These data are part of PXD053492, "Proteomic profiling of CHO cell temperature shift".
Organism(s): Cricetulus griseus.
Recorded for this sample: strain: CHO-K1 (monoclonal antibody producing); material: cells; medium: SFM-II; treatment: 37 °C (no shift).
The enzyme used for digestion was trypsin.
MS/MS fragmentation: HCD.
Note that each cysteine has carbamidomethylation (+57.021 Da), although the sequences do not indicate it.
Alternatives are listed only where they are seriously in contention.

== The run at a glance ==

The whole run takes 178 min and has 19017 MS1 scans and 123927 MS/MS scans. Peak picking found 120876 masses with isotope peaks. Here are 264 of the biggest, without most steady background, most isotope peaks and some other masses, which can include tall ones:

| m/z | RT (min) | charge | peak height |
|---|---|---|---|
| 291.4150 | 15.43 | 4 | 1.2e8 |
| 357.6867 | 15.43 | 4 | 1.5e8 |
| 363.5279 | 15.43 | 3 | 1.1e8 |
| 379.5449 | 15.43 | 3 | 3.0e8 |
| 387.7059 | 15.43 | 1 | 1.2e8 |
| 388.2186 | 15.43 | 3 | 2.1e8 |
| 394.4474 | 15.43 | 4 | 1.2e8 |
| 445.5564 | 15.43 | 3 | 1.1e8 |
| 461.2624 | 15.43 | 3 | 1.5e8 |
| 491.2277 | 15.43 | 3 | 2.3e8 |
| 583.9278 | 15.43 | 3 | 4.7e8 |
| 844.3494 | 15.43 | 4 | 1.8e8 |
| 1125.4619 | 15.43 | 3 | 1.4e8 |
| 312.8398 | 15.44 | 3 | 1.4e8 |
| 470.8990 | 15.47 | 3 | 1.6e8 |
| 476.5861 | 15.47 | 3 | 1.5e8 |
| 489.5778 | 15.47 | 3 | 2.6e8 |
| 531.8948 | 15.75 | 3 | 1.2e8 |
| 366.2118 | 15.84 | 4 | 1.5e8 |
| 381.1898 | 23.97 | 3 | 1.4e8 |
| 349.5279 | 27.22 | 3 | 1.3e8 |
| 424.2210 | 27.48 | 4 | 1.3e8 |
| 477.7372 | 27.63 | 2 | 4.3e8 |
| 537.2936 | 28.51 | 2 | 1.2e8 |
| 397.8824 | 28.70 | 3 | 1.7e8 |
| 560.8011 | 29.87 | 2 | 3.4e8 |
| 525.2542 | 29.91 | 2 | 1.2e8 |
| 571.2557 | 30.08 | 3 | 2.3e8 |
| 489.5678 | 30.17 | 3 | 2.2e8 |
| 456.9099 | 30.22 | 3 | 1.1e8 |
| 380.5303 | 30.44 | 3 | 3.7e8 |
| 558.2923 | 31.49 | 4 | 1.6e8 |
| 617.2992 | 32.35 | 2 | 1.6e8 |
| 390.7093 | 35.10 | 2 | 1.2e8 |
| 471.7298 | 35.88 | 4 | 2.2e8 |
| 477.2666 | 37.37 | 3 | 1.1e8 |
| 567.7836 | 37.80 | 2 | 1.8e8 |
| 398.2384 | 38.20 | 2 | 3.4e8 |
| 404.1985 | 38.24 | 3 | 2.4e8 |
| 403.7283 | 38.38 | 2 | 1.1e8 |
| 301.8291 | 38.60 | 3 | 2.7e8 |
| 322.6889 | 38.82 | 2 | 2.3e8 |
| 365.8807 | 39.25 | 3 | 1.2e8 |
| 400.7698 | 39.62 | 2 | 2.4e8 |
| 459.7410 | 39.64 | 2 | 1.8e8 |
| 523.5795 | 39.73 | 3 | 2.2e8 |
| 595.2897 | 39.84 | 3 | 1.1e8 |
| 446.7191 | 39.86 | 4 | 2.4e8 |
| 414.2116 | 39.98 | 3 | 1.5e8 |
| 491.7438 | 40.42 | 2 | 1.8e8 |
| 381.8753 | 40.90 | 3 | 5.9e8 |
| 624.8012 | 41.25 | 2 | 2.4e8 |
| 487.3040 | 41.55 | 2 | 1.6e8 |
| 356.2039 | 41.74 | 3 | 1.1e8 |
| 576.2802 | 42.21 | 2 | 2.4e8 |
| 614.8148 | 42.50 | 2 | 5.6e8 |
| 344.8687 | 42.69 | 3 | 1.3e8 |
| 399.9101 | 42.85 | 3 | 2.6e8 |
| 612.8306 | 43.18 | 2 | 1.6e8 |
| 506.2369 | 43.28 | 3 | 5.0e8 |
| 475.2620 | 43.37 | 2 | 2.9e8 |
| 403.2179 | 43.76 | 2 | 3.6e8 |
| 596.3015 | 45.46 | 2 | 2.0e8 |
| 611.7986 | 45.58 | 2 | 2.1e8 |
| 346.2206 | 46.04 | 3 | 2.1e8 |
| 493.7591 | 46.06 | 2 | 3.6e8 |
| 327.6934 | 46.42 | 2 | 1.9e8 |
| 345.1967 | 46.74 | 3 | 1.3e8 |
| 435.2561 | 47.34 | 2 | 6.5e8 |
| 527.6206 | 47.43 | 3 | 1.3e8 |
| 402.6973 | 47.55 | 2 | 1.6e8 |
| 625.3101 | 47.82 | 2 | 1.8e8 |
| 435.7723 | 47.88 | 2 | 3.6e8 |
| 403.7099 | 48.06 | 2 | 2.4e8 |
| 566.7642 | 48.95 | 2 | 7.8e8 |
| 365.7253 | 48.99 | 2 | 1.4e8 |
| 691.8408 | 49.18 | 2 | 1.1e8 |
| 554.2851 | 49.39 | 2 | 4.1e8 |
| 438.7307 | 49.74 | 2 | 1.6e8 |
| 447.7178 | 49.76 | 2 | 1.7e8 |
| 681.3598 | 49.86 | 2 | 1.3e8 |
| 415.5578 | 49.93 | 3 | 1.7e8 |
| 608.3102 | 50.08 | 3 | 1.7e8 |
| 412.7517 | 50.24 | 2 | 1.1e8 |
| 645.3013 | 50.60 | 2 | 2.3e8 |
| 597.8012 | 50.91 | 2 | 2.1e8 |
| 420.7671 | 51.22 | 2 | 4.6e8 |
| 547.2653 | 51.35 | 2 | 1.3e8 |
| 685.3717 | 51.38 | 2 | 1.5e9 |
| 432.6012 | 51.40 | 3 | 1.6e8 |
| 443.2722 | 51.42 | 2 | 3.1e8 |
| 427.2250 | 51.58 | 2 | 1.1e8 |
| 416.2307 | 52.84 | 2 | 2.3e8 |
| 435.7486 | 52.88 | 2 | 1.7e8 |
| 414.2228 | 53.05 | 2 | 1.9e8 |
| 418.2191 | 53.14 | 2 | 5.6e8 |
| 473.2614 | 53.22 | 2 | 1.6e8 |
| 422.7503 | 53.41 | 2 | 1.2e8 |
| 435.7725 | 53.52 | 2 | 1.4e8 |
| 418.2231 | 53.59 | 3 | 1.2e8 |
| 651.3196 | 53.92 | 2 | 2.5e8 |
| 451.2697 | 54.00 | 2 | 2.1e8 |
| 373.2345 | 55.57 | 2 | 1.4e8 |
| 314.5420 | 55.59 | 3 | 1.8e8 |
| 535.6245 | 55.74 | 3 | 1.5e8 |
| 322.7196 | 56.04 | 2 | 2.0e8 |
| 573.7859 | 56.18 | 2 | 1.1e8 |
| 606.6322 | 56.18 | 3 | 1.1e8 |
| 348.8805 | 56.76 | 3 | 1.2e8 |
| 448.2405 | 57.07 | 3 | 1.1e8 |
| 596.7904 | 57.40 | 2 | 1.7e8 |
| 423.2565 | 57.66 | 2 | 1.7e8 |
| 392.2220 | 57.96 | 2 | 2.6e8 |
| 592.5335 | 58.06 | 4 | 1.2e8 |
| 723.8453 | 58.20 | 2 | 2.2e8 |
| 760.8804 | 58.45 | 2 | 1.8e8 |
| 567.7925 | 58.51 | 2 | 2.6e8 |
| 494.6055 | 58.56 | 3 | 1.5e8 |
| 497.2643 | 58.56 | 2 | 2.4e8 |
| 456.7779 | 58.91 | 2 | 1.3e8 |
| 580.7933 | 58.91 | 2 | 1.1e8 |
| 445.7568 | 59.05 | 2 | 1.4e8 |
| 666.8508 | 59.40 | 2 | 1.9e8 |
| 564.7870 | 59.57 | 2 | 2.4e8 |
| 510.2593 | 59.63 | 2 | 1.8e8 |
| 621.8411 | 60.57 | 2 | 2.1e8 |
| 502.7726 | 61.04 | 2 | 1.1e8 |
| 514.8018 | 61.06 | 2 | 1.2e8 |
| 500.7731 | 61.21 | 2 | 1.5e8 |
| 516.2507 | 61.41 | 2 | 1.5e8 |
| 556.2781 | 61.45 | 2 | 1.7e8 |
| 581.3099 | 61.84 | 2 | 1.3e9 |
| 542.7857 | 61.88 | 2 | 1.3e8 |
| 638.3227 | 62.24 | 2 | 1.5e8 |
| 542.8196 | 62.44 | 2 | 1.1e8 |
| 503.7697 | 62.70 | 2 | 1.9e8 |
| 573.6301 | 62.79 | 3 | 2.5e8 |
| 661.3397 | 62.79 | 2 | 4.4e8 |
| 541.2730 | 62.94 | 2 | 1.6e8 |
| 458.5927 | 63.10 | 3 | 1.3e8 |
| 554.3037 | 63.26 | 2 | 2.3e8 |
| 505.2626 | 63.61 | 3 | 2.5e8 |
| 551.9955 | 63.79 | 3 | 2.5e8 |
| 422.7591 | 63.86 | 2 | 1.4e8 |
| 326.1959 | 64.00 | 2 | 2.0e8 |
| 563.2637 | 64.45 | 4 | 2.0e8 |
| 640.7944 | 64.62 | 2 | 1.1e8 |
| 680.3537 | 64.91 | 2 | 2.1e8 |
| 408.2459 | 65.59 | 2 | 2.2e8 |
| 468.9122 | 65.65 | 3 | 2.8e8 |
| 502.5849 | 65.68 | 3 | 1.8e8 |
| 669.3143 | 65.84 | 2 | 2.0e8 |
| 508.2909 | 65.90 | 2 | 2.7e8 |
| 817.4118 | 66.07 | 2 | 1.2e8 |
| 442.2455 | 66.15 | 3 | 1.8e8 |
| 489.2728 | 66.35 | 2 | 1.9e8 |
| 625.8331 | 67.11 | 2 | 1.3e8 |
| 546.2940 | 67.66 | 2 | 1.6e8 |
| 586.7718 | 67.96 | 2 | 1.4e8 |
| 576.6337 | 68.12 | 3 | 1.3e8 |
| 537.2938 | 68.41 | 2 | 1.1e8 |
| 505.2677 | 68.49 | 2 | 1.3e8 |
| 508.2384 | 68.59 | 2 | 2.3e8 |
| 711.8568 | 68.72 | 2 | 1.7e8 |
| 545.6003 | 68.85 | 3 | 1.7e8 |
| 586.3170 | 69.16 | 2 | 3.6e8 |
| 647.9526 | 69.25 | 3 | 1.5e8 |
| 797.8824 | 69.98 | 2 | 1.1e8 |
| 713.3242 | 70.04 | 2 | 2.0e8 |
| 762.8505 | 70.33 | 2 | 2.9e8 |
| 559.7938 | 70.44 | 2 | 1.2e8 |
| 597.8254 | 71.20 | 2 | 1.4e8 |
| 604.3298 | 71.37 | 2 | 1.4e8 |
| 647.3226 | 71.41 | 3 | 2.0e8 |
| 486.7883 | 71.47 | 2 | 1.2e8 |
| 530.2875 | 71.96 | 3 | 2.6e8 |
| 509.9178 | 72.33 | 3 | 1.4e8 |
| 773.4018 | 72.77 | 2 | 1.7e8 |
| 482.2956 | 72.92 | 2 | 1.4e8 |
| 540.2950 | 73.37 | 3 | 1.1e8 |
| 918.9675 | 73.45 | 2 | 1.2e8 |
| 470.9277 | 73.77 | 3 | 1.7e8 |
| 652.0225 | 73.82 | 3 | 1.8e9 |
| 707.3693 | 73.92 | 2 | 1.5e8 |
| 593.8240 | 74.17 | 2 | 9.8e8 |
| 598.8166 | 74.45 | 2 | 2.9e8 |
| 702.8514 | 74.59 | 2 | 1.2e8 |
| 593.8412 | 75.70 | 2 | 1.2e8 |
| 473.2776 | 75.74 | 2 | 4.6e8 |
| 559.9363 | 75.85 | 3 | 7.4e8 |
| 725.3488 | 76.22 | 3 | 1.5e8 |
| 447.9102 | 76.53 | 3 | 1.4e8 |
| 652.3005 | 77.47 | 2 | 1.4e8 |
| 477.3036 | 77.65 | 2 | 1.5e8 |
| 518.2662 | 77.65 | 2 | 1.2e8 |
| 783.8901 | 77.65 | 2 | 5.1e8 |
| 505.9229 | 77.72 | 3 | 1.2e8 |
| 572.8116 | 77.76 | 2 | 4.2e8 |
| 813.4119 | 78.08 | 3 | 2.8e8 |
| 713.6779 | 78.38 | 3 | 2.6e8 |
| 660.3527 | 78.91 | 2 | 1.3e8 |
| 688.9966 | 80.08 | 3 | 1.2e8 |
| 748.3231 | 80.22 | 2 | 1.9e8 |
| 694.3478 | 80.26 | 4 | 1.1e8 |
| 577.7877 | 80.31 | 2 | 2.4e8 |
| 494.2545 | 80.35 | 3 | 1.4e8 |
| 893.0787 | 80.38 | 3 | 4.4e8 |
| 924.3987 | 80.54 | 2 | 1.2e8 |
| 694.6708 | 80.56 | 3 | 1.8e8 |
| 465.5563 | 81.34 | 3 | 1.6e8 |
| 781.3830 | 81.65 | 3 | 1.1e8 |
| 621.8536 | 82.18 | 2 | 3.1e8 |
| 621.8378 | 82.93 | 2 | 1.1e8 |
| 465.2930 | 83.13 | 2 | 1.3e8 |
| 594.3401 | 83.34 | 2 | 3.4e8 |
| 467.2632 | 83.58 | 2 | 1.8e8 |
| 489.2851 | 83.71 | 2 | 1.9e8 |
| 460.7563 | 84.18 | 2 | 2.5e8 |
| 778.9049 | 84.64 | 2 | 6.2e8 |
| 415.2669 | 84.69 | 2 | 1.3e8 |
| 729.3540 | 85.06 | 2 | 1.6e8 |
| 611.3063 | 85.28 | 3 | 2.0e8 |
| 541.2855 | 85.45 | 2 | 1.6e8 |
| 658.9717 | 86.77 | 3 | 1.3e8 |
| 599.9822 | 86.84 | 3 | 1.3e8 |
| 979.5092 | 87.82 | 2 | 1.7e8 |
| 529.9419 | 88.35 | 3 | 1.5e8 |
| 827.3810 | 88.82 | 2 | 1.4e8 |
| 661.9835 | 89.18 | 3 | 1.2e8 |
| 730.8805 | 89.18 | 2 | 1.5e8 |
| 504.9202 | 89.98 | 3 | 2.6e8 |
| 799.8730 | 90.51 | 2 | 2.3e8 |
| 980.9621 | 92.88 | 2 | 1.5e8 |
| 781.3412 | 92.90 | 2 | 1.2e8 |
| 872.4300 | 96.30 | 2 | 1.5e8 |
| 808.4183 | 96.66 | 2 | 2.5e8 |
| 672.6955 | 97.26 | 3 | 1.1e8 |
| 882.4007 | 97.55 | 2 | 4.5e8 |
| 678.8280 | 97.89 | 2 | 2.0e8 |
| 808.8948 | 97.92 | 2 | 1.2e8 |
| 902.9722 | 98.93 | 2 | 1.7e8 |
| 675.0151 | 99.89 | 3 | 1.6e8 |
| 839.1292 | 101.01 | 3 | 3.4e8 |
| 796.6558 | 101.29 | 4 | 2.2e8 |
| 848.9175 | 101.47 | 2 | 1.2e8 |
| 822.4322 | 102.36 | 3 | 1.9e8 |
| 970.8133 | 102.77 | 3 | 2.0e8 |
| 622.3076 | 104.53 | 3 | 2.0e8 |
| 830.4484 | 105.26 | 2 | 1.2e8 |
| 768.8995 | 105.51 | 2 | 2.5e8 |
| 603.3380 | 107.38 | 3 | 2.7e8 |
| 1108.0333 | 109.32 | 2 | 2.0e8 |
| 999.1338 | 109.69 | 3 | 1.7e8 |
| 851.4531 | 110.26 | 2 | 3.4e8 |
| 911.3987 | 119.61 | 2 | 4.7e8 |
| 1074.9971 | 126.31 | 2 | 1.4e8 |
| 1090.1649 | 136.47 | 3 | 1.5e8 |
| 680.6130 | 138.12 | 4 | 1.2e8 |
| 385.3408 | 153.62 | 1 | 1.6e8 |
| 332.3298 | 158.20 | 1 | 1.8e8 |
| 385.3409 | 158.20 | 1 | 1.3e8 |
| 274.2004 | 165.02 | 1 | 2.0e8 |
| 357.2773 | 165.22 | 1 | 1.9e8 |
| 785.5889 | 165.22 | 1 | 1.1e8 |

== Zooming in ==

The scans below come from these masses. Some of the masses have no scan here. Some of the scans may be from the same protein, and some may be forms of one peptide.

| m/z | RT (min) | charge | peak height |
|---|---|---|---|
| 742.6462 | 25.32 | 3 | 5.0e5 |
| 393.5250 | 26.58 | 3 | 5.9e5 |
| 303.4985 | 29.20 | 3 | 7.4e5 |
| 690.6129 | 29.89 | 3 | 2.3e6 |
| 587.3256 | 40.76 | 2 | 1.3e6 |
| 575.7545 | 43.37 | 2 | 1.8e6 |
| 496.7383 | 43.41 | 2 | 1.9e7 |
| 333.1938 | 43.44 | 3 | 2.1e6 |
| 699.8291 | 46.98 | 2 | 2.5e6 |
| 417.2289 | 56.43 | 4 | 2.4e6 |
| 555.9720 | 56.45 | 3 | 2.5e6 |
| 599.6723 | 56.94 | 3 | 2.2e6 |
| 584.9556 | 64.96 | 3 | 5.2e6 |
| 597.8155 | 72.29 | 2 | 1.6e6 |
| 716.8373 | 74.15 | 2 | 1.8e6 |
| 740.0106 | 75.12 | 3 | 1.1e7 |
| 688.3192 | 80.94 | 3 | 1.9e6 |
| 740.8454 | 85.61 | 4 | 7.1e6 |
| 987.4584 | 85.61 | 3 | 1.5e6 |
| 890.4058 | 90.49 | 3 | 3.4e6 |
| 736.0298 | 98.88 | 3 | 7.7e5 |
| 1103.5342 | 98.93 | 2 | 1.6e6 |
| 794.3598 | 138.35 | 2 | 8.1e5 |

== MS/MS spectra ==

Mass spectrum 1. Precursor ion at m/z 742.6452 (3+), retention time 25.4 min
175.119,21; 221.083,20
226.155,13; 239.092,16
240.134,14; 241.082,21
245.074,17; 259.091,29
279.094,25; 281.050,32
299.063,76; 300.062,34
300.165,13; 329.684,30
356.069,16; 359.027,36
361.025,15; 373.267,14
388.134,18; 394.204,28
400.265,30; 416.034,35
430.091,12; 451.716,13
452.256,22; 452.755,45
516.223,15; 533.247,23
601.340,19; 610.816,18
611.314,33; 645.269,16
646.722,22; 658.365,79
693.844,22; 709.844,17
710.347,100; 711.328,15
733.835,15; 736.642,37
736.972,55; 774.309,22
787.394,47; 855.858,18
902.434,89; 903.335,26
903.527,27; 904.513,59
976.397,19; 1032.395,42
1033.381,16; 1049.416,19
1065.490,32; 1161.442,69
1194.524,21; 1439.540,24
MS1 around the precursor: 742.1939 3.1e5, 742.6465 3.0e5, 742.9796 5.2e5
Top candidate: KEEEEEEEEYDEGSNPKR
Probability correct: 99%
Protein: Malectin (Mlec, A0A3L7HMJ9)
Peak assignments: y1+ at 175.119, int. PK at 226.155, b2-H2O+ at 240.134, int. EE-H2O at 241.082, int. DE at 245.074, int. EE at 259.091, int. YD at 279.094, y6++ at 329.684, int. EEE at 388.134, y7++ at 394.204, y3+ at 400.265, y8++ at 451.716, b4+ at 516.223, y9++ at 533.247, y5+ at 601.340, b5+ at 645.269, y6+ at 658.365, p-H2O+++ at 736.642, p-NH3+++ at 736.972, b6+ at 774.309, y7+ at 787.394, y14++ at 855.858, y8+ at 902.434, y16-NH3++ at 976.397, b8+ at 1032.395, y17++ at 1049.416, y9+ at 1065.490, b9+ at 1161.442, y10+ at 1194.524, b11+ at 1439.540

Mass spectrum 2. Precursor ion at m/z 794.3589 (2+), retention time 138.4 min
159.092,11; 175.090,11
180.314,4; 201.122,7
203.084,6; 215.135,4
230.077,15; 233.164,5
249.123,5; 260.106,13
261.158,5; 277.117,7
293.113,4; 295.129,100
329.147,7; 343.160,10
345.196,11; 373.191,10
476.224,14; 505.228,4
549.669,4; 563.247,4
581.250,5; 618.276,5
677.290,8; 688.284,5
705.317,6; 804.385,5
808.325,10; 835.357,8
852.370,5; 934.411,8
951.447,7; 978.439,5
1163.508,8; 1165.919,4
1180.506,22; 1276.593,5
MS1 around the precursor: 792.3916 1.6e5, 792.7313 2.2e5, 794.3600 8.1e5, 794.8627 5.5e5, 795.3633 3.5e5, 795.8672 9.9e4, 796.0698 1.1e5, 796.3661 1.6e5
Top candidate: AMGIMNSFVNDIFE
Probability correct: 99%
Protein: Histone H3.1t (I79_010126, G3HHM2)
Peak assignments: a2+ at 175.090, b2+ at 203.084, int. ND at 230.077, int. IF-CO at 233.164, b3+ at 260.106, int. IF at 261.158, y2-H2O+ at 277.117, y2+ at 295.129, int. VND at 329.147, int. NDI at 343.160, a4+ at 345.196, b4+ at 373.191, y4-H2O+ at 505.228, b6+ at 618.276, b7-NH3+ at 688.284, b7+ at 705.317, b8-NH3+ at 835.357, b8+ at 852.370, b9-NH3+ at 934.411, b9+ at 951.447, b11-NH3+ at 1163.508, b11+ at 1180.506, b12-NH3+ at 1276.593

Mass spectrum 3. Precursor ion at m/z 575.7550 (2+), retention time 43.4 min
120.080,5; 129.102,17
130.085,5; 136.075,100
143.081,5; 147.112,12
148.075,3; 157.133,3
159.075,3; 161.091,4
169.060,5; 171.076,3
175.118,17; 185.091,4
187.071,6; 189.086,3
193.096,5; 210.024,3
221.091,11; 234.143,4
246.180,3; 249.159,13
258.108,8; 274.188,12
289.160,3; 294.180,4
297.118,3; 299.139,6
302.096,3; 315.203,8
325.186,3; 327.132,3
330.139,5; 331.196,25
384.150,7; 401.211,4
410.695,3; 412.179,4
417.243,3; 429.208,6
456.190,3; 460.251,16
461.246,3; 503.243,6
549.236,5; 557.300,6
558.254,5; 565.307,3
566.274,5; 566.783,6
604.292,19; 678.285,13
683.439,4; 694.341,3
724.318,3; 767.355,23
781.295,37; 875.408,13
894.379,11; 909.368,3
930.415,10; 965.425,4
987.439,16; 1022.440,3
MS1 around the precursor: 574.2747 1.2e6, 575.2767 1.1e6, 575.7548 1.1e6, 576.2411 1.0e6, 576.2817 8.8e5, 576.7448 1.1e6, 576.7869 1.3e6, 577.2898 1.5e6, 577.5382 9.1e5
Top candidate: YGYYTGDPSK
Probability correct: 99%
Protein: Glutathione S-transferase 3, mitochondrial (Mgst3, G3HPP3)
Peak assignments: y1-H2O+ at 129.102, y1-NH3+ at 130.085, Imm-Y at 136.075, y1+ at 147.112, int. TG at 159.075, int. PS at 185.091, a2+ at 193.096, b2+ at 221.091, y2+ at 234.143, int. YY-CO at 299.139, int. YY at 327.132, y3+ at 331.196, b3+ at 384.150, y5+ at 503.243, y6+ at 604.292, y7+ at 767.355, y8+ at 930.415, y9+ at 987.439

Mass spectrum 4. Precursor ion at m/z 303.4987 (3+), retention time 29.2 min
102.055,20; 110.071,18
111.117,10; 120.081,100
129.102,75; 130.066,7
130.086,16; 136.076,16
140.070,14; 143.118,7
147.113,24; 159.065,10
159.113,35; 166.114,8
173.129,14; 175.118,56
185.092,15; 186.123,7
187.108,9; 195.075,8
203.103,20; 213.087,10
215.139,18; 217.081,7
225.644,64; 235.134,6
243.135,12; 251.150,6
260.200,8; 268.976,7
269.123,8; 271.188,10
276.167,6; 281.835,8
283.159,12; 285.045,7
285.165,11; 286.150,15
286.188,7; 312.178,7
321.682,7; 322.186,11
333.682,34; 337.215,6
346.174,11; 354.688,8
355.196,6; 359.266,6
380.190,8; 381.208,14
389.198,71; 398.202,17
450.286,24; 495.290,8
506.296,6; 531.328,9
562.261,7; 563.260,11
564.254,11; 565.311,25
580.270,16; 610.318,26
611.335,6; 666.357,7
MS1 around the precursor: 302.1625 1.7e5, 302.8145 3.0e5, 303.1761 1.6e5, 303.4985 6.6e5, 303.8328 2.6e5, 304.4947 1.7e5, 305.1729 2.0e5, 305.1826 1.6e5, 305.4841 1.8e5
Top candidate: LETDFKR
Probability correct: 99%
Protein: Vesicle transport through interaction with t-SNAREs homolog 1A isoform X1 (Vti1a, A0A9J7JKK0)
Peak assignments: Imm-E at 102.055, Imm-F at 120.081, y1+ at 175.118, a2+ at 215.139, int. TD at 217.081, y3++ at 225.644, b2+ at 243.135, y4++ at 283.159, y2-NH3+ at 286.188, y5++ at 333.682, y6-H2O++ at 389.198, y6++ at 398.202, y3+ at 450.286, y4+ at 565.311, y5+ at 666.357

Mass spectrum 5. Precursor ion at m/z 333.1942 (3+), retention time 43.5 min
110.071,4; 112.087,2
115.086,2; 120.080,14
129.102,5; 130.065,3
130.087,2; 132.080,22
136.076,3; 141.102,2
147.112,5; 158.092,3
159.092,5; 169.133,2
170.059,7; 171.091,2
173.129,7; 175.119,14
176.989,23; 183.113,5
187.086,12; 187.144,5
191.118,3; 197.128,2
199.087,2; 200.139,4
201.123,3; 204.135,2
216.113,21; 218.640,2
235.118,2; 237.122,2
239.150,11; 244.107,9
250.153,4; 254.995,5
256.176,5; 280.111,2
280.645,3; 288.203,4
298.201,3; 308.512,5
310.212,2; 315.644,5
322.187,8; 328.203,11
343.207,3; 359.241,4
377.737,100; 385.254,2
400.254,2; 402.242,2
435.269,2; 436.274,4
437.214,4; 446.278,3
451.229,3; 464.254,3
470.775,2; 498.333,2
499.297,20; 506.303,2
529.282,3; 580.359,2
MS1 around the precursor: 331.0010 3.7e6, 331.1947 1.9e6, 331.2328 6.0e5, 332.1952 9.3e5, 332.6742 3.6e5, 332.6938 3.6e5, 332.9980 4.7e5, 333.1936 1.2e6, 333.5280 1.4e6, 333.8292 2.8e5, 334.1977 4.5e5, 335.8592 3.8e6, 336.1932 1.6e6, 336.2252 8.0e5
Top candidate: GWVRPGLGR
Probability correct: 98%
Protein: Glutathione S-transferase 3, mitochondrial (Mgst3, G3HPP3)
Peak assignments: Imm-R-NH3 at 112.087, y1-NH3+ at 158.092, Imm-W at 159.092, y1+ at 175.119, a2+ at 216.113, b2+ at 244.107, y5++ at 250.153, int. VR at 256.176, y6++ at 328.203, y7++ at 377.737, y4+ at 402.242, y8++ at 470.775, y5+ at 499.297

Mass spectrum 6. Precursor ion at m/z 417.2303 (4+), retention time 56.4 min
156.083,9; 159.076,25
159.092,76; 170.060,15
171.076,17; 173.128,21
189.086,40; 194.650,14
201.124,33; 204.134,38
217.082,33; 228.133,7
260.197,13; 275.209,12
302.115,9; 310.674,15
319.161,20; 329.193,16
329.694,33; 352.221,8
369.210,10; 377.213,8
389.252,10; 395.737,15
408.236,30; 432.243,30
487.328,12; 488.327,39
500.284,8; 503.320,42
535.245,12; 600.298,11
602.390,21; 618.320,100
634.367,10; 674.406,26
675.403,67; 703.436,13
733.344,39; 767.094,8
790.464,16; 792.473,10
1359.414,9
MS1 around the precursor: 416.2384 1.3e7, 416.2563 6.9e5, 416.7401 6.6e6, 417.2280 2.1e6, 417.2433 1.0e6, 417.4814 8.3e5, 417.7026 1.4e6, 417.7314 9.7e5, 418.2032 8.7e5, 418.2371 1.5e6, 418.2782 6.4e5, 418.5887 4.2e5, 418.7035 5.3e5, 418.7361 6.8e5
Top candidate: YDKQIDLSTVDLKK
Probability correct: 99%
Protein: Mesencephalic astrocyte-derived neurotrophic factor (I79_006608, G3H8A8)
Peak assignments: y3++ at 194.650, y2+ at 275.209, y6++ at 352.221, y7++ at 395.737, y4+ at 503.320, y5+ at 602.390, y6+ at 703.436, y7+ at 790.464

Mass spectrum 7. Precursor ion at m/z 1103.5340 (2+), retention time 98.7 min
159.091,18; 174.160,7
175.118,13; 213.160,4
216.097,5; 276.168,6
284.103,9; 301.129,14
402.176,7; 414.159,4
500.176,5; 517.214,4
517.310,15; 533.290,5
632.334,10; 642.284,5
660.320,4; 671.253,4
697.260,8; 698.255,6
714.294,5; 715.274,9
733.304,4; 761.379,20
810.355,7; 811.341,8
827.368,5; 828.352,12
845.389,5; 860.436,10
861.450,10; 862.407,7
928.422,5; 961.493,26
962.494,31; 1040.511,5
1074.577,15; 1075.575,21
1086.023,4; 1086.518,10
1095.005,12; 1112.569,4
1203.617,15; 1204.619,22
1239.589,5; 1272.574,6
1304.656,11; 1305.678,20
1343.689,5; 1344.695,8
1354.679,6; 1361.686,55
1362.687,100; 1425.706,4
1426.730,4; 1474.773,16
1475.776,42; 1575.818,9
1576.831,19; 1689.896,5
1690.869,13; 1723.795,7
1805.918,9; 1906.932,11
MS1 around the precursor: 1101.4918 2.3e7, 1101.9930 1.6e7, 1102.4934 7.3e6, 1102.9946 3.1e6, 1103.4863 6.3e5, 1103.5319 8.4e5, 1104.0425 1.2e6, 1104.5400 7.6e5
Top candidate: WNTDNTLGTEITVEDQLTR
Probability correct: 99%
Protein: Non-selective voltage-gated ion channel VDAC1 (Vdac1, A0A9J7JQ06)
Peak assignments: Imm-W at 159.091, y1+ at 175.118, int. NT at 216.097, y2+ at 276.168, b2-NH3+ at 284.103, b2+ at 301.129, b3+ at 402.176, b4-NH3+ at 500.176, y4+ at 517.310, y5+ at 632.334, b6-H2O+ at 714.294, b6-NH3+ at 715.274, y6+ at 761.379, b7-H2O+ at 827.368, b7-NH3+ at 828.352, b7+ at 845.389, y7+ at 860.436, y8+ at 961.493, y8+ M+1 at 962.494, y9+ at 1074.577, p-NH3++ at 1095.005, y10+ at 1203.617, y10+ M+1 at 1204.619, y11+ at 1304.656, y12-H2O+ at 1343.689, y12-H2O+ M+1 at 1344.695, y12+ at 1361.686, y13+ at 1474.773, y14+ at 1575.818

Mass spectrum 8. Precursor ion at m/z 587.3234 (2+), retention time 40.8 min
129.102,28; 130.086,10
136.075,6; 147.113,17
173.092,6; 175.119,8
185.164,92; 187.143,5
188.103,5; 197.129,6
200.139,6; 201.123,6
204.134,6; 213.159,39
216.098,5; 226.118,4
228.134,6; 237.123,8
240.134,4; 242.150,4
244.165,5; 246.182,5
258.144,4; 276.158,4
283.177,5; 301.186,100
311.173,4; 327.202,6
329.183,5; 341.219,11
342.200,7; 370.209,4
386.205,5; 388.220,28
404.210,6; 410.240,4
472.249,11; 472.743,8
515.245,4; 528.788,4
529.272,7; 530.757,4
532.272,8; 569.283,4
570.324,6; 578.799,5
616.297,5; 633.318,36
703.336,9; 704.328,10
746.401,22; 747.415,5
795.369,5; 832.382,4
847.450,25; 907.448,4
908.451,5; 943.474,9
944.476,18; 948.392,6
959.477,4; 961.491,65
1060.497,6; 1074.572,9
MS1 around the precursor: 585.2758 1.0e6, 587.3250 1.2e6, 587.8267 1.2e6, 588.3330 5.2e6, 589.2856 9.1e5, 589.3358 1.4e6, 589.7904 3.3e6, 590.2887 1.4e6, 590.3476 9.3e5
Top candidate: VLNTLTQQEK
Probability correct: 99%
Protein: Golgi-specific brefeldin A-resistance guanine nucleotide exchange factor 1 (GBF1, Q9R1D7)
Peak assignments: y1-H2O+ at 129.102, y1-NH3+ at 130.086, y1+ at 147.113, a2+ at 185.164, int. NT-CO at 188.103, int. LN-CO at 200.139, b2+ at 213.159, int. NT at 216.098, int. LN at 228.134, y2-H2O+ at 258.144, y2+ at 276.158, int. LNT-H2O at 311.173, b3+ at 327.202, int. LNT at 329.183, y3-H2O+ at 386.205, y3+ at 404.210, b4-H2O+ at 410.240, y8-H2O++ at 472.249, y4-NH3+ at 515.245, y9-H2O++ at 528.788, y9-NH3++ at 529.272, y4+ at 532.272, y5-NH3+ at 616.297, y5+ at 633.318, y6+ at 746.401, y7+ at 847.450, y8-H2O+ at 943.474, y8-NH3+ at 944.476, y8+ at 961.491, y9+ at 1074.572

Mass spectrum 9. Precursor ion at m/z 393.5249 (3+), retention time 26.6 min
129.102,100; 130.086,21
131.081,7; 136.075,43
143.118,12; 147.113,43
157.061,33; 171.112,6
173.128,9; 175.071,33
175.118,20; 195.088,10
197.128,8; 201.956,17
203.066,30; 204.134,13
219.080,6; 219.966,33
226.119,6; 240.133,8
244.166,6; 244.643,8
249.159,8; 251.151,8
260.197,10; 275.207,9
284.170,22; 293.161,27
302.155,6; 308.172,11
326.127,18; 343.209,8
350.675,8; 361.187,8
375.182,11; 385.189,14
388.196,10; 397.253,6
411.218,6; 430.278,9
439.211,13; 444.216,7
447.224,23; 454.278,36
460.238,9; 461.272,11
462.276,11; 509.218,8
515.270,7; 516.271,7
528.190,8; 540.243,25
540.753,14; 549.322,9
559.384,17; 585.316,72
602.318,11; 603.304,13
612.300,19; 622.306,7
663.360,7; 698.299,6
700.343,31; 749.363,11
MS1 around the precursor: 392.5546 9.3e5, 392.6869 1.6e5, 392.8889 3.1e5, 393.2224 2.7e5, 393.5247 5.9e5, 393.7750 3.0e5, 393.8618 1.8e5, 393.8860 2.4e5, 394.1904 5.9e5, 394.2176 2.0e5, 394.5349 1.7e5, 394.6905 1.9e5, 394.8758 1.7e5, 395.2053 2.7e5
Top candidate: VCGLHGTSYGK
Probability correct: 99%
Protein: Protein mono-ADP-ribosyltransferase PARP12 (Parp12, A0A8C2LU62)
Peak assignments: y1-H2O+ at 129.102, y1-NH3+ at 130.086, Imm-Y at 136.075, y1+ at 147.113, y2+ at 204.134, y7++ at 375.182, y9++ at 460.238, y10++ at 540.243, y6+ at 612.300, y7+ at 749.363

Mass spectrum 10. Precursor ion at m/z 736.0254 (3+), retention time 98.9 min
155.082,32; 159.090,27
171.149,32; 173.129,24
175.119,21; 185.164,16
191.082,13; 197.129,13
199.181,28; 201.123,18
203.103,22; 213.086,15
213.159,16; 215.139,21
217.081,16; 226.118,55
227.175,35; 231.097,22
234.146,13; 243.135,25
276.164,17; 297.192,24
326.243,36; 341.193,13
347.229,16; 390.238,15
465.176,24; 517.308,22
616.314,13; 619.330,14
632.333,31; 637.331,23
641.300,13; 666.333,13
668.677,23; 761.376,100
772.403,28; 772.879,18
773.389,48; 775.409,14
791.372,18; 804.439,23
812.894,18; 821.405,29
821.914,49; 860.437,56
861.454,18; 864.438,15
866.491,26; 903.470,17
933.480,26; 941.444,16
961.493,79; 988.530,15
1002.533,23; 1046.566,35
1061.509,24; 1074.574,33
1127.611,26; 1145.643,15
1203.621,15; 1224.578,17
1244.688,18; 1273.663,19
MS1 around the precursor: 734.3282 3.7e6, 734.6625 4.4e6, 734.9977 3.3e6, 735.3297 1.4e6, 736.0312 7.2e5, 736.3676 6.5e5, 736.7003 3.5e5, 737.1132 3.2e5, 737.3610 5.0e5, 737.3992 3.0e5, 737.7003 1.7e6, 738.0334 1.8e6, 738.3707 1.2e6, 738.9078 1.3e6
Same neutral mass as scan 7, at another charge and at about the same time. Recurring here: that scan's y2+, y4+, y5+, y6+, y7+, y8+, y9+ and y10+.
Top candidate: WNTDNTLGTEITVEDQLTR
Probability correct: 99%
Protein: Non-selective voltage-gated ion channel VDAC1 (Vdac1, A0A9J7JQ06)
Peak assignments: Imm-W at 159.090, y1+ at 175.119, y2+ at 276.164, y4+ at 517.308, y5+ at 632.333, y6+ at 761.376, y7+ at 860.437, y8+ at 961.493, y9+ at 1074.574, y10+ at 1203.621

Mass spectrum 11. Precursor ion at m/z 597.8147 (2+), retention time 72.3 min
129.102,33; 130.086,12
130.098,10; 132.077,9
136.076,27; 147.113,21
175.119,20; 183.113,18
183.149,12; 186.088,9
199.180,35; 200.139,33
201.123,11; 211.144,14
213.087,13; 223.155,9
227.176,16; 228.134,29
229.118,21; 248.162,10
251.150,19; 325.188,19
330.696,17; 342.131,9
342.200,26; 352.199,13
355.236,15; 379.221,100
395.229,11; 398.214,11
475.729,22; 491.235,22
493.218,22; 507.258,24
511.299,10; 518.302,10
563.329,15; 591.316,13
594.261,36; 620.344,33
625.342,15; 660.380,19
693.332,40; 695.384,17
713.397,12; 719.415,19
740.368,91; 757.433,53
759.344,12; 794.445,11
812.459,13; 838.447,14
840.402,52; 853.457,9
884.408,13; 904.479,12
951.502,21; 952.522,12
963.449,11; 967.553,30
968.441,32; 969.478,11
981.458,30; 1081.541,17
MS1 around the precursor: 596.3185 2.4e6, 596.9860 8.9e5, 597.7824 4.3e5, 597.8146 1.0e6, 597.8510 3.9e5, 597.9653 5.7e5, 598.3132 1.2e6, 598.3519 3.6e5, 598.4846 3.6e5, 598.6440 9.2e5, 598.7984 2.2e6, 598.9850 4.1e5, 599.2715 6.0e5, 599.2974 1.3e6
Top candidate: not identified

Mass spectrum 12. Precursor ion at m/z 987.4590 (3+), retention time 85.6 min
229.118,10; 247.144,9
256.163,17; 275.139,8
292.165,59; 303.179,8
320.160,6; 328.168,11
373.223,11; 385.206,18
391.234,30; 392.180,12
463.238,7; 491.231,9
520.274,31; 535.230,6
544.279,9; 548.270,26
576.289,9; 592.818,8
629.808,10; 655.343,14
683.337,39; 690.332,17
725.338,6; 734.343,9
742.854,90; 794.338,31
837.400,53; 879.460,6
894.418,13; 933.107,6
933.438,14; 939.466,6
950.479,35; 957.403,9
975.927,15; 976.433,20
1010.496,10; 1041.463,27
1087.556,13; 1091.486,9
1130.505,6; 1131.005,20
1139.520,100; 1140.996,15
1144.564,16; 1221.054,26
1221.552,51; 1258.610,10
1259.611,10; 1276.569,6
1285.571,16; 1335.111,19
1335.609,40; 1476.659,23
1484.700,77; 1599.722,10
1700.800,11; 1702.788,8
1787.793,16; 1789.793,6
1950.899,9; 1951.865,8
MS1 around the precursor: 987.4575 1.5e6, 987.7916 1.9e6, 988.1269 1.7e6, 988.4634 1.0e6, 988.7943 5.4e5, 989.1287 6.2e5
Top candidate: YKVEYPVMYSTDPENGHIFNCIQR
Probability correct: 99%
Protein: Glutathione S-transferase 3, mitochondrial (Mgst3, G3HPP3)
Peak assignments: int. VE at 229.118, b2-NH3+ at 275.139, b2+ at 292.165, y2+ at 303.179, int. PVM at 328.168, b3-H2O+ at 373.223, b3+ at 391.234, int. VEY at 392.180, int. YPVM at 491.231, b4+ at 520.274, int. IFNC at 535.230, y8++ at 544.279, y4+ at 576.289, y10++ at 629.808, a5+ at 655.343, b5+ at 683.337, y5+ at 690.332, y12-NH3++ at 734.343, y12++ at 742.854, y6+ at 837.400, b7+ at 879.460, y15++ at 894.418, y23+++ at 933.107, y23+++ M+1 at 933.438, y7+ at 950.479, y16++ at 975.927, y16++ M+1 at 976.433, b8+ at 1010.496, y17++ at 1041.463, y8+ at 1087.556, y19-H2O++ at 1130.505, y19-NH3++ at 1131.005, y19++ at 1139.520, y9+ at 1144.564, y20++ at 1221.054, y20++ M+1 at 1221.552, y10+ at 1258.610, y10+ M+1 at 1259.611, y21-H2O++ at 1276.569, y21++ at 1285.571, y22++ at 1335.111, y22++ M+1 at 1335.609, b12+ at 1476.659, y12+ at 1484.700, y13+ at 1599.722, y14+ at 1700.800, b14+ at 1702.788, y15+ at 1787.793, y16+ at 1950.899

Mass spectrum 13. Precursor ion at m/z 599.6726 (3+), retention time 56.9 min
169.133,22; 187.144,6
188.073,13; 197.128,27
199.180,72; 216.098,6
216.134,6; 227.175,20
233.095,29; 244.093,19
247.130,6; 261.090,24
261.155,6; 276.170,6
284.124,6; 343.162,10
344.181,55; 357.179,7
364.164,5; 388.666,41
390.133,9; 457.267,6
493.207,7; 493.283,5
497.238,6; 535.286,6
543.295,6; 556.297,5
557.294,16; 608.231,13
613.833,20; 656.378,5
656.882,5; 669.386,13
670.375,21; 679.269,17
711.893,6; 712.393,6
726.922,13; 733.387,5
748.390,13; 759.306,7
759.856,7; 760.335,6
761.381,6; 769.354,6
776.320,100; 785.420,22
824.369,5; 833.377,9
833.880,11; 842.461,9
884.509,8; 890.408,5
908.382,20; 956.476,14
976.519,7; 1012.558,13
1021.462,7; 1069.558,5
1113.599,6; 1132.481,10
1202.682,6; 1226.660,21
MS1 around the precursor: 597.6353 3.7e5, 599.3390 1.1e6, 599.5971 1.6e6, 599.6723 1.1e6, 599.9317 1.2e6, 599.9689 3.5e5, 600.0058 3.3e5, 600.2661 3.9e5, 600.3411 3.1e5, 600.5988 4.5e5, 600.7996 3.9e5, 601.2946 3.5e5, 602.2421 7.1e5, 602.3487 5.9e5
Top candidate: no peptide assigned

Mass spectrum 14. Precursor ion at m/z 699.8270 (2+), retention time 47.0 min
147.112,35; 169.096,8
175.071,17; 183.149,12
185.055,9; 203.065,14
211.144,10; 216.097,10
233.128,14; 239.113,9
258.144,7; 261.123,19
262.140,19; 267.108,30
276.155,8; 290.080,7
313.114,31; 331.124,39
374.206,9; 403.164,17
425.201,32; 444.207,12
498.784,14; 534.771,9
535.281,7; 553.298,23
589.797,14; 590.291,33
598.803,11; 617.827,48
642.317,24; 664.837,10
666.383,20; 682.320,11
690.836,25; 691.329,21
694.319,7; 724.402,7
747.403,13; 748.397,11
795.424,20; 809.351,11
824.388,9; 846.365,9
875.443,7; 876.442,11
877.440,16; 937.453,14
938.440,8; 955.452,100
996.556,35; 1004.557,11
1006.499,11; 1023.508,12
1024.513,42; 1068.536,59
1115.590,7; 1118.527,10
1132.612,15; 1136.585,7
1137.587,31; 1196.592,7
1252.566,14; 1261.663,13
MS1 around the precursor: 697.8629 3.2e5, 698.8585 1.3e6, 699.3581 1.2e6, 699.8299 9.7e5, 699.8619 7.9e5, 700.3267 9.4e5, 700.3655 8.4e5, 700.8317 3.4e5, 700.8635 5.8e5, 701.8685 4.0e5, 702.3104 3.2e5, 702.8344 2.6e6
Top candidate: DSQICELKYDK
Probability correct: 99%
Protein: Mesencephalic astrocyte-derived neurotrophic factor (I79_006608, G3H8A8)
Peak assignments: y1+ at 147.112, a2+ at 175.071, b2-H2O+ at 185.055, b2+ at 203.065, int. SQ at 216.097, y2+ at 262.140, int. CE at 290.080, b3-H2O+ at 313.114, b3+ at 331.124, int. ICE at 403.164, y3+ at 425.201, b4+ at 444.207, y8++ at 534.771, y4-H2O+ at 535.281, y4+ at 553.298, y9-H2O++ at 589.797, y9-NH3++ at 590.291, y9++ at 598.803, y10++ at 642.317, y5+ at 666.383, y6+ at 795.424, b7+ at 846.365, y7-H2O+ at 937.453, y7+ at 955.452, y8+ at 1068.536, y9+ at 1196.592
Likely interfering peptide: YPLFEGQETGKK, charge 2, m/z 698.86; its peaks: b2+ at 261.123, b3+ at 374.206, y8+ at 876.442, y9+ at 1023.508, y10+ at 1136.585

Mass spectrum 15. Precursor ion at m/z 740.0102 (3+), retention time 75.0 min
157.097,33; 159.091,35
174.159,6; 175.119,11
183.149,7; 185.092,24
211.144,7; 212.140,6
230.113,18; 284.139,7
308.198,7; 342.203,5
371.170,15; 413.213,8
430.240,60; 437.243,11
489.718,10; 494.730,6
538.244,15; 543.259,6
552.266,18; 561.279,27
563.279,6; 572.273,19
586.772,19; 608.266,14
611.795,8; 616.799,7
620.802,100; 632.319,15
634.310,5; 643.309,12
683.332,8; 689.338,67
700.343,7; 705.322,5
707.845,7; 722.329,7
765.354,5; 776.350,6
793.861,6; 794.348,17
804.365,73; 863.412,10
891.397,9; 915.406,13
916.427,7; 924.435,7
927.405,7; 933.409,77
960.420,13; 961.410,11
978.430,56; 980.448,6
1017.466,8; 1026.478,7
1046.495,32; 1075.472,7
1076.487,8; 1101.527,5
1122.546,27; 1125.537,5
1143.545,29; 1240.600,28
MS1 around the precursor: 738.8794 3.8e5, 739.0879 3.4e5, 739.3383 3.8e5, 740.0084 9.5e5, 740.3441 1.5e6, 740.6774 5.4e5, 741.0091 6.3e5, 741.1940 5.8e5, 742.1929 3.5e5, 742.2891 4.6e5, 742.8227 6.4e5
Top candidate: SPWSNKYDPPLEDGAMPSAR
Probability correct: 99%
Protein: F-actin-capping protein subunit beta (I79_014432, G3HU28)
Peak assignments: a2+ at 157.097, Imm-W at 159.091, y1+ at 175.119, int. PL-CO at 183.149, b2+ at 185.092, int. PL at 211.144, int. PW at 284.139, int. PPL at 308.198, b3+ at 371.170, y4-NH3+ at 413.213, y4+ at 430.240, b8++ at 489.718, b9++ at 538.244, int. PPLED at 552.266, y5+ at 561.279, y11-H2O++ at 563.279, y11++ at 572.273, b10++ at 586.772, y12-H2O++ at 611.795, y12++ at 620.802, y6+ at 632.319, b11-H2O++ at 634.310, b11++ at 643.309, y7+ at 689.338, b6+ at 700.343, b12++ at 707.845, b13++ at 765.354, b14++ at 793.861, y8+ at 804.365, b7+ at 863.412, y9-H2O+ at 915.406, y17++ at 924.435, y9+ at 933.409, b8-H2O+ at 960.420, b8-NH3+ at 961.410, b8+ at 978.430, y18++ at 1017.466, y10+ at 1046.495, b9+ at 1075.472, y11-H2O+ at 1125.537, y11+ at 1143.545, y12+ at 1240.600

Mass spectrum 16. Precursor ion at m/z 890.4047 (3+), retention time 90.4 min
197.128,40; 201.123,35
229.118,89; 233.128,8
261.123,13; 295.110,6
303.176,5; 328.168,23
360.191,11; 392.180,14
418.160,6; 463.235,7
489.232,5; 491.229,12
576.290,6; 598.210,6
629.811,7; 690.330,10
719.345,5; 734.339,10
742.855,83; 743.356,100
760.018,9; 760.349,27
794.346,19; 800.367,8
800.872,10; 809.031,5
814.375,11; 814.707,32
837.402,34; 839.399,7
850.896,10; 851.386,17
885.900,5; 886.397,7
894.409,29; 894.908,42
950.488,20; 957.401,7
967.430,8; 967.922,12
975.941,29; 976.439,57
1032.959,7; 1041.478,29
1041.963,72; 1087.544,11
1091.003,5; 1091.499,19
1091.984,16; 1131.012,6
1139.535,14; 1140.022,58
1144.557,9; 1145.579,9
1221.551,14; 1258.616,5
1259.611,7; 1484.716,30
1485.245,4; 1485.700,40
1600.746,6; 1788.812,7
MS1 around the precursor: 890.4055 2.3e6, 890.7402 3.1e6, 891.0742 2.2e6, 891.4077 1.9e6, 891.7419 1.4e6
Compared with scan 12, the neutral mass is about 291.16 Da lighter. The peaks in common include that scan's y10+, y10++, y12+, y12++, y15++, y16++, y17++ and y19++. Moved by the same mass: that scan's b4+ to 229.118 (b2+ here), b5+ to 392.180 (b3+ here), b8+ to 719.345 (b6+ here).
Top candidate: VEYPVMYSTDPENGHIFNCIQR
Probability correct: 99%
Protein: Glutathione S-transferase 3, mitochondrial (Mgst3, G3HPP3)
Peak assignments: int. PV at 197.128, a2+ at 201.123, b2+ at 229.118, int. YP-CO at 233.128, int. YP at 261.123, int. MY at 295.110, y2+ at 303.176, int. PVM at 328.168, int. YPV at 360.191, b3+ at 392.180, b4+ at 489.232, int. YPVM at 491.229, y4+ at 576.290, y10++ at 629.811, y5+ at 690.330, b6+ at 719.345, y12-NH3++ at 734.339, y12++ at 742.855, y12++ M+1 at 743.356, y19+++ at 760.018, y13++ at 800.367, y13++ M+1 at 800.872, y20+++ at 814.375, y20+++ M+1 at 814.707, y6+ at 837.402, y14++ at 850.896, y15-NH3++ at 885.900, y15-NH3++ M+1 at 886.397, y15++ at 894.409, y15++ M+1 at 894.908, y7+ at 950.488, y16-NH3++ at 967.430, y16++ at 975.941, y16++ M+1 at 976.439, y17-NH3++ at 1032.959, y17++ at 1041.478, y8+ at 1087.544, y18++ at 1091.003, y19-NH3++ at 1131.012, y19++ at 1139.535, y9+ at 1144.557, y10+ at 1258.616, y10+ M+1 at 1259.611, y12+ at 1484.716

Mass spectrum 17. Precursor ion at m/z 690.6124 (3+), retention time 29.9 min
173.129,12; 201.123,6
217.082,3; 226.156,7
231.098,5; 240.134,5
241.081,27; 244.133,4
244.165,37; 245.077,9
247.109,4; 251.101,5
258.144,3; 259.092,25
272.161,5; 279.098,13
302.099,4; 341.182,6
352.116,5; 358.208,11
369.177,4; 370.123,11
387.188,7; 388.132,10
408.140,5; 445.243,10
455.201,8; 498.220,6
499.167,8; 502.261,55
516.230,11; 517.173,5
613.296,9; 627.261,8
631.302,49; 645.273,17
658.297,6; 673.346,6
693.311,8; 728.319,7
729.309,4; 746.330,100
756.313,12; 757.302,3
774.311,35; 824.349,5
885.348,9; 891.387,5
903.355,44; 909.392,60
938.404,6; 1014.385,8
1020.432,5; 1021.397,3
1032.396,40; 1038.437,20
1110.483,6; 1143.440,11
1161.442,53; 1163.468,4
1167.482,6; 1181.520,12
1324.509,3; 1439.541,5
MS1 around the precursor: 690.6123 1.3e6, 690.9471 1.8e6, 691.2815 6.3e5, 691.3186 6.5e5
Relative to scan 1, this peptide measures about 156.10 Da lighter. The peaks in common include scan 1's b4+, b5+, b6+, b8+, b9+ and b11+. Moved by the same mass: scan 1's y3+ to 244.165 (y2+ here), y5+ to 445.243 (y4+ here), y6+ to 502.261 (y5+ here), y7+ to 631.302 (y6+ here), y8+ to 746.330 (y7+ here).
Top candidate: KEEEEEEEEYDEGSNPK
Probability correct: 99%
Protein: Malectin (Mlec, A0A3L7HMJ9)
Peak assignments: int. DE-CO at 217.082, y2-H2O+ at 226.156, int. EE-CO at 231.098, b2-H2O+ at 240.134, int. EE-H2O at 241.081, y2+ at 244.165, int. DE at 245.077, int. YD-CO at 251.101, b2+ at 258.144, int. EE at 259.092, int. YD at 279.098, int. DEG at 302.099, y3-NH3+ at 341.182, y3+ at 358.208, b3-H2O+ at 369.177, int. EEE-H2O at 370.123, b3+ at 387.188, int. EEE at 388.132, int. EYD at 408.140, y4+ at 445.243, y8++ at 455.201, b4-H2O+ at 498.220, y5+ at 502.261, b4+ at 516.230, y6-H2O+ at 613.296, b5-H2O+ at 627.261, y6+ at 631.302, b5+ at 645.273, y7-H2O+ at 728.319, y7-NH3+ at 729.309, y7+ at 746.330, b6-H2O+ at 756.313, b6+ at 774.311, b7-H2O+ at 885.348, y8-H2O+ at 891.387, b7+ at 903.355, y8+ at 909.392, b8-H2O+ at 1014.385, y9-H2O+ at 1020.432, y9-NH3+ at 1021.397, b8+ at 1032.396, y9+ at 1038.437, b9-H2O+ at 1143.440, b9+ at 1161.442, y10+ at 1167.482, b10+ at 1324.509, b11+ at 1439.541
Likely interfering peptide: TVAATNMNETSSR, charge 2, m/z 691.32; its peaks: b2+ at 201.123, b3+ at 272.161, y6+ at 693.311, y8+ at 938.404, y10+ at 1110.483, y11+ at 1181.520

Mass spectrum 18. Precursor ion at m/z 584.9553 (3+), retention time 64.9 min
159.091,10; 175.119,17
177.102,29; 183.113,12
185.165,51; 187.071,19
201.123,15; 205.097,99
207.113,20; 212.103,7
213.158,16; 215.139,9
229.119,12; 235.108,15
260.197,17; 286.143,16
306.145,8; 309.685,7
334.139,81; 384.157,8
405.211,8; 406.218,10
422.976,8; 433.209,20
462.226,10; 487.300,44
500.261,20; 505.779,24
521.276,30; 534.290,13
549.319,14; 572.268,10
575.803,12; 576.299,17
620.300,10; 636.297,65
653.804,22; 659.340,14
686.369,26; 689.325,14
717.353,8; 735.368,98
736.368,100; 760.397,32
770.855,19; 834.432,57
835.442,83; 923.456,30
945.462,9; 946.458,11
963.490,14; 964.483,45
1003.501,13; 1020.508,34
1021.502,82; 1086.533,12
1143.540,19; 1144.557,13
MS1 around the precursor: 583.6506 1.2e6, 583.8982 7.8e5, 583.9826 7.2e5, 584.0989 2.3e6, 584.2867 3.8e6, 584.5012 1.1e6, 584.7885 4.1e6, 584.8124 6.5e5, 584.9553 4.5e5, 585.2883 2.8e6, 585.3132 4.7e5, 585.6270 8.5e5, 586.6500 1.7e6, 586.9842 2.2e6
Top candidate: VLYAYGYYTGDPSKR
Probability correct: 99%
Protein: Glutathione S-transferase 3, mitochondrial (Mgst3, G3HPP3)
Peak assignments: y1+ at 175.119, a2+ at 185.165, b2+ at 213.158, int. YGY at 384.157, y8++ at 462.226, y4+ at 487.300, y10++ at 572.268, y11++ at 653.804, y6+ at 659.340, y12++ at 689.325, y7+ at 760.397, y13++ at 770.855, y8+ at 923.456, y9+ at 1086.533, y10+ at 1143.540

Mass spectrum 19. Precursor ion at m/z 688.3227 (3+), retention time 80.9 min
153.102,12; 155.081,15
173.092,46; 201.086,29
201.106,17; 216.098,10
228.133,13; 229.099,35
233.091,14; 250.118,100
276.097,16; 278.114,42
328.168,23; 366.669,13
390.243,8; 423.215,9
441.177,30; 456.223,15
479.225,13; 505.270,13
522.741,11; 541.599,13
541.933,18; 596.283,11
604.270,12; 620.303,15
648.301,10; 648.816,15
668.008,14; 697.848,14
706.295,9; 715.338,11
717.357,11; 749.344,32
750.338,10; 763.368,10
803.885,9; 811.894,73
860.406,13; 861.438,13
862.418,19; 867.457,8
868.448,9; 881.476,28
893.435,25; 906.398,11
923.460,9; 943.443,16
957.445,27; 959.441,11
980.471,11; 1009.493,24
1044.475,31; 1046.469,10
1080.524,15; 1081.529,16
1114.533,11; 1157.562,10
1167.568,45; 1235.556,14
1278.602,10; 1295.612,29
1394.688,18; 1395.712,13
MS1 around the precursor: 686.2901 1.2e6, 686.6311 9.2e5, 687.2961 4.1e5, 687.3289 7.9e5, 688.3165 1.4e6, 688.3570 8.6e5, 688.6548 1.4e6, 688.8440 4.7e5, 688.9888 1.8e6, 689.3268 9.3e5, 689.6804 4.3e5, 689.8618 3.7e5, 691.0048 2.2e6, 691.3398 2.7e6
Top candidate: NYYPMVQSAFIEDDKSR
Probability correct: 99%
Protein: Alpha-mannosidase (Man2b2, A0A8C2MGN8)
Peak assignments: int. PM-CO at 201.106, int. QS at 216.098, int. VQ at 228.133, int. PM at 229.099, a2+ at 250.118, b2+ at 278.114, int. PMV at 328.168, y6-NH3++ at 366.669, y3+ at 390.243, b3+ at 441.177, int. PMVQ at 456.223, y4+ at 505.270, y14+++ at 541.599, y14+++ M+1 at 541.933, y5+ at 620.303, y12++ at 697.848, y6+ at 749.344, b6-H2O+ at 750.338, y13++ at 763.368, y14++ at 811.894, y7+ at 862.418, y15++ at 893.435, y8+ at 1009.493, y9+ at 1080.524, y9+ M+1 at 1081.529, y10+ at 1167.568, y11-NH3+ at 1278.602, y11+ at 1295.612, y12+ at 1394.688
Likely interfering peptide: RAEDGSVIDYELIDQDAR, charge 3, m/z 688.99; its peaks: y5+ at 604.270, b7+ at 715.338, b9+ at 943.443, b11+ at 1235.556

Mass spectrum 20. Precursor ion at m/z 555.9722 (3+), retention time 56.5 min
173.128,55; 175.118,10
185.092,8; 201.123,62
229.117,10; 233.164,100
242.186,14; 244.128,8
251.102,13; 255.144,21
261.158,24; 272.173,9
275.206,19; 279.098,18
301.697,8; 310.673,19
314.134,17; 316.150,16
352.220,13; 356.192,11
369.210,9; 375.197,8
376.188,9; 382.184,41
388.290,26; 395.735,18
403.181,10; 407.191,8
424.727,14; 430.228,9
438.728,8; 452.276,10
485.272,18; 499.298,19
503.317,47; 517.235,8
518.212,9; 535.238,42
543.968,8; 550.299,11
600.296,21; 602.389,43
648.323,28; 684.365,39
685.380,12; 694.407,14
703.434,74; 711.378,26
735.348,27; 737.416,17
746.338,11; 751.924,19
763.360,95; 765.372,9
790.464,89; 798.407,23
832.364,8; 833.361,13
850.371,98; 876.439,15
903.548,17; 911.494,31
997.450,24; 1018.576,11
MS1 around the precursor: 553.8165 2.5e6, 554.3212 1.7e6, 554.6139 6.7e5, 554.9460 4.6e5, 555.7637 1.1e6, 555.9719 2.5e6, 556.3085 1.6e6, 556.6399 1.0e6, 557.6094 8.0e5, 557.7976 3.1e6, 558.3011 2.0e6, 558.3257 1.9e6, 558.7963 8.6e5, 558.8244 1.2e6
Same neutral mass as scan 6, in a different charge state and at about the same time. Shared peaks include scan 6's y2+, y4+, y5+, y6+, y6++, y7+ and y7++.
Top candidate: YDKQIDLSTVDLKK
Probability correct: 99%
Protein: Mesencephalic astrocyte-derived neurotrophic factor (I79_006608, G3H8A8)
Peak assignments: int. LS-CO at 173.128, int. LS at 201.123, int. ID at 229.117, int. LK at 242.186, int. DK at 244.128, a2+ at 251.102, y2+ at 275.206, b2+ at 279.098, y5++ at 301.697, int. DLS at 316.150, y6++ at 352.220, b6++ at 382.184, y3+ at 388.290, y7++ at 395.735, int. STVD at 403.181, b3+ at 407.191, b7++ at 438.728, y8++ at 452.276, int. DKQI at 485.272, y4+ at 503.317, b4-H2O+ at 517.235, p-NH3+++ at 550.299, y5+ at 602.389, y12++ at 694.407, y6+ at 703.434, b6-NH3+ at 746.338, y13++ at 751.924, b6+ at 763.360, y7+ at 790.464, b7+ at 876.439, y8+ at 903.548, y9+ at 1018.576
Likely interfering peptide: LFDSICNNK, charge 2, m/z 555.76; its peaks: b2+ at 261.158, y3+ at 375.197, b3+ at 376.188, y6+ at 735.348, b7+ at 850.371

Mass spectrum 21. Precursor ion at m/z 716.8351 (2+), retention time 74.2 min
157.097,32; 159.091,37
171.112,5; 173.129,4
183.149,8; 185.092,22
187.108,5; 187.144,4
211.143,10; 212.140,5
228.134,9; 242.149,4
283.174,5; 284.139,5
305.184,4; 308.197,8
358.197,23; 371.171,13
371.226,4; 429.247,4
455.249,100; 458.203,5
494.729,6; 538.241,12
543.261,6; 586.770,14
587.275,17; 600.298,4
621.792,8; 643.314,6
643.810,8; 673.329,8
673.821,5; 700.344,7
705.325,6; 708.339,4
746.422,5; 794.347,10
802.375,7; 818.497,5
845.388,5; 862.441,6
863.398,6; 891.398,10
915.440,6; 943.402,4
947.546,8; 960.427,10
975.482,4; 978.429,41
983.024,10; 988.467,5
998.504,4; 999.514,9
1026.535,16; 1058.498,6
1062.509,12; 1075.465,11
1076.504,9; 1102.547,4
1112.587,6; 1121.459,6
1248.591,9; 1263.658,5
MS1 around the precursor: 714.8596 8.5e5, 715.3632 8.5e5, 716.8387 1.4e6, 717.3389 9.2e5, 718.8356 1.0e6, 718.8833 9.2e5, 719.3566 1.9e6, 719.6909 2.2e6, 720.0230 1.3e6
Relative to scan 15, the neutral mass is about 785.35 Da lighter. Shared peaks include that scan's b2+, b3+, b6+, b7+, b8+, b9++, b10++ and b11++. Shifted by that mass: that scan's y11+ to 358.197 (y3+ here), y12+ to 455.249 (y4+ here).
Top candidate: SPWSNKYDPPLE
Probability correct: 99%
Protein: F-actin-capping protein subunit beta (I79_014432, G3HU28)
Peak assignments: a2+ at 157.097, Imm-W at 159.091, int. PL-CO at 183.149, b2+ at 185.092, int. PL at 211.143, int. PW at 284.139, int. PPL at 308.197, y3+ at 358.197, b3+ at 371.171, y4+ at 455.249, b4+ at 458.203, b9++ at 538.241, b10++ at 586.770, b10++ M+1 at 587.275, b11++ at 643.314, y11++ at 673.329, b6+ at 700.344, b7-H2O+ at 845.388, b7+ at 863.398, b8-H2O+ at 960.427, y8+ at 975.482, b8+ at 978.429, y9+ at 1062.509, y10+ at 1248.591

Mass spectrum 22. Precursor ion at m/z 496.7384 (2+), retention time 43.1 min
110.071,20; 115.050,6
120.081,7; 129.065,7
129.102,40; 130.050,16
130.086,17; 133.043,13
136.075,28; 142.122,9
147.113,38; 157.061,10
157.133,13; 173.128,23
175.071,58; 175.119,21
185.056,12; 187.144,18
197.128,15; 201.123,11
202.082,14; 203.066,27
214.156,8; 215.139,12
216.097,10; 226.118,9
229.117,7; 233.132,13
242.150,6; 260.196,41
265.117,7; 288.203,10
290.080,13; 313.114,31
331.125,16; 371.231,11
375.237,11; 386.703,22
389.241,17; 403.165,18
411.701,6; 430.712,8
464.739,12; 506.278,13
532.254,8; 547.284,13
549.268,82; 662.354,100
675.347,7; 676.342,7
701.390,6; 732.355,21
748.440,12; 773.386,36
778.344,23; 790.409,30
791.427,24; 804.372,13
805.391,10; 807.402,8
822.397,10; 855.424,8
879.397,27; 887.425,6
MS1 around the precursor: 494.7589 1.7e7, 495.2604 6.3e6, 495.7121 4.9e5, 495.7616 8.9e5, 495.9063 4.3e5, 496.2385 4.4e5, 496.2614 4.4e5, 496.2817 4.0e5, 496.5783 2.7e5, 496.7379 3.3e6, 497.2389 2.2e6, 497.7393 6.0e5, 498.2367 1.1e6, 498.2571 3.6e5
Compared with scan 14, this peptide measures about 406.18 Da lighter. Shared peaks include that scan's b2+, b3+ and y1+. Moved by the same mass: that scan's y6+ to 389.241 (y3+ here), y7+ to 549.268 (y4+ here), y8+ to 662.354 (y5+ here), y9+ to 790.409 (y6+ here).
Top candidate: DSQICELK
Probability correct: 99%
Protein: Mesencephalic astrocyte-derived neurotrophic factor (I79_006608, G3H8A8)
Peak assignments: y1-H2O+ at 129.102, y1-NH3+ at 130.086, Imm-C(cam) at 133.043, y1+ at 147.113, a2+ at 175.071, b2-H2O+ at 185.056, b2+ at 203.066, int. QI-CO at 214.156, int. SQ at 216.097, int. QI at 242.150, y2+ at 260.196, int. CE at 290.080, b3-H2O+ at 313.114, b3+ at 331.125, y3-H2O+ at 371.231, y6-H2O++ at 386.703, y3+ at 389.241, int. ICE at 403.165, y7-NH3++ at 430.712, y4+ at 549.268, y5+ at 662.354, y6-NH3+ at 773.386, y6+ at 790.409

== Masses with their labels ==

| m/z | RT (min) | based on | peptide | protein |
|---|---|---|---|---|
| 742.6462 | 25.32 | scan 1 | KEEEEEEEEYDEGSNPKR | Mlec |
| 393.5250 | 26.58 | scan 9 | VCGLHGTSYGK | Parp12 |
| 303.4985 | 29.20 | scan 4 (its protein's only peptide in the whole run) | LETDFKR | Vti1a (rests on one peptide) |
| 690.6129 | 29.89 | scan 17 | KEEEEEEEEYDEGSNPK | Mlec |
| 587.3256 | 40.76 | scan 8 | VLNTLTQQEK | GBF1 |
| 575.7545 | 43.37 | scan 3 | YGYYTGDPSK | Mgst3 |
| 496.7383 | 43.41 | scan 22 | DSQICELK | Mesencephalic astrocyte-derived neurotrophic factor (G3H8A8) |
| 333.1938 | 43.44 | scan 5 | GWVRPGLGR | Mgst3 |
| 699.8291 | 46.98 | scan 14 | DSQICELKYDK | Mesencephalic astrocyte-derived neurotrophic factor (G3H8A8) |
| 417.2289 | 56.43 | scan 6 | YDKQIDLSTVDLKK | Mesencephalic astrocyte-derived neurotrophic factor (G3H8A8) |
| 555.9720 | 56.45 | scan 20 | YDKQIDLSTVDLKK | Mesencephalic astrocyte-derived neurotrophic factor (G3H8A8) |
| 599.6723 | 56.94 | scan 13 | unassigned | - |
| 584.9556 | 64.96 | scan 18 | VLYAYGYYTGDPSKR | Mgst3 |
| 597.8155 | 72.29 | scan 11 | unassigned | - |
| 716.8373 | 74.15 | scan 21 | SPWSNKYDPPLE | F-actin-capping protein subunit beta (G3HU28) |
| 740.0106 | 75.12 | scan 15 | SPWSNKYDPPLEDGAMPSAR | F-actin-capping protein subunit beta (G3HU28) |
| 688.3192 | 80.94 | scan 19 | NYYPMVQSAFIEDDKSR | Man2b2 |
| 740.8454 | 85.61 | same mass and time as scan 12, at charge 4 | YKVEYPVMYSTDPENGHIFNCIQR | Mgst3 |
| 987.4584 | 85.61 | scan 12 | YKVEYPVMYSTDPENGHIFNCIQR | Mgst3 |
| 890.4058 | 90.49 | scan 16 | VEYPVMYSTDPENGHIFNCIQR | Mgst3 |
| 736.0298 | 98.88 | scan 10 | WNTDNTLGTEITVEDQLTR | Vdac1 |
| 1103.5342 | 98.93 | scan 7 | WNTDNTLGTEITVEDQLTR | Vdac1 |
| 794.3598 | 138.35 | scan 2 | AMGIMNSFVNDIFE | Histone H3.1t (G3HHM2) |

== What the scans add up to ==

- Scans 1 and 17: 2 peptides of Malectin (Mlec, A0A3L7HMJ9). These scans cover residues 227-244 of its 289 residues.
- Scans 3, 5, 12, 16 and 18: 5 peptides of Glutathione S-transferase 3, mitochondrial (Mgst3, G3HPP3). These scans cover residues 36-59, 98-112 and 138-146 of its 152 residues.
- Scans 6, 14, 20 and 22: 3 peptides of Mesencephalic astrocyte-derived neurotrophic factor (I79_006608, G3H8A8). These scans cover residues 148-169 of its 217 residues.
- Scans 15 and 21: 2 peptides of F-actin-capping protein subunit beta (I79_014432, G3HU28). These scans cover residues 61-80 of its 258 residues.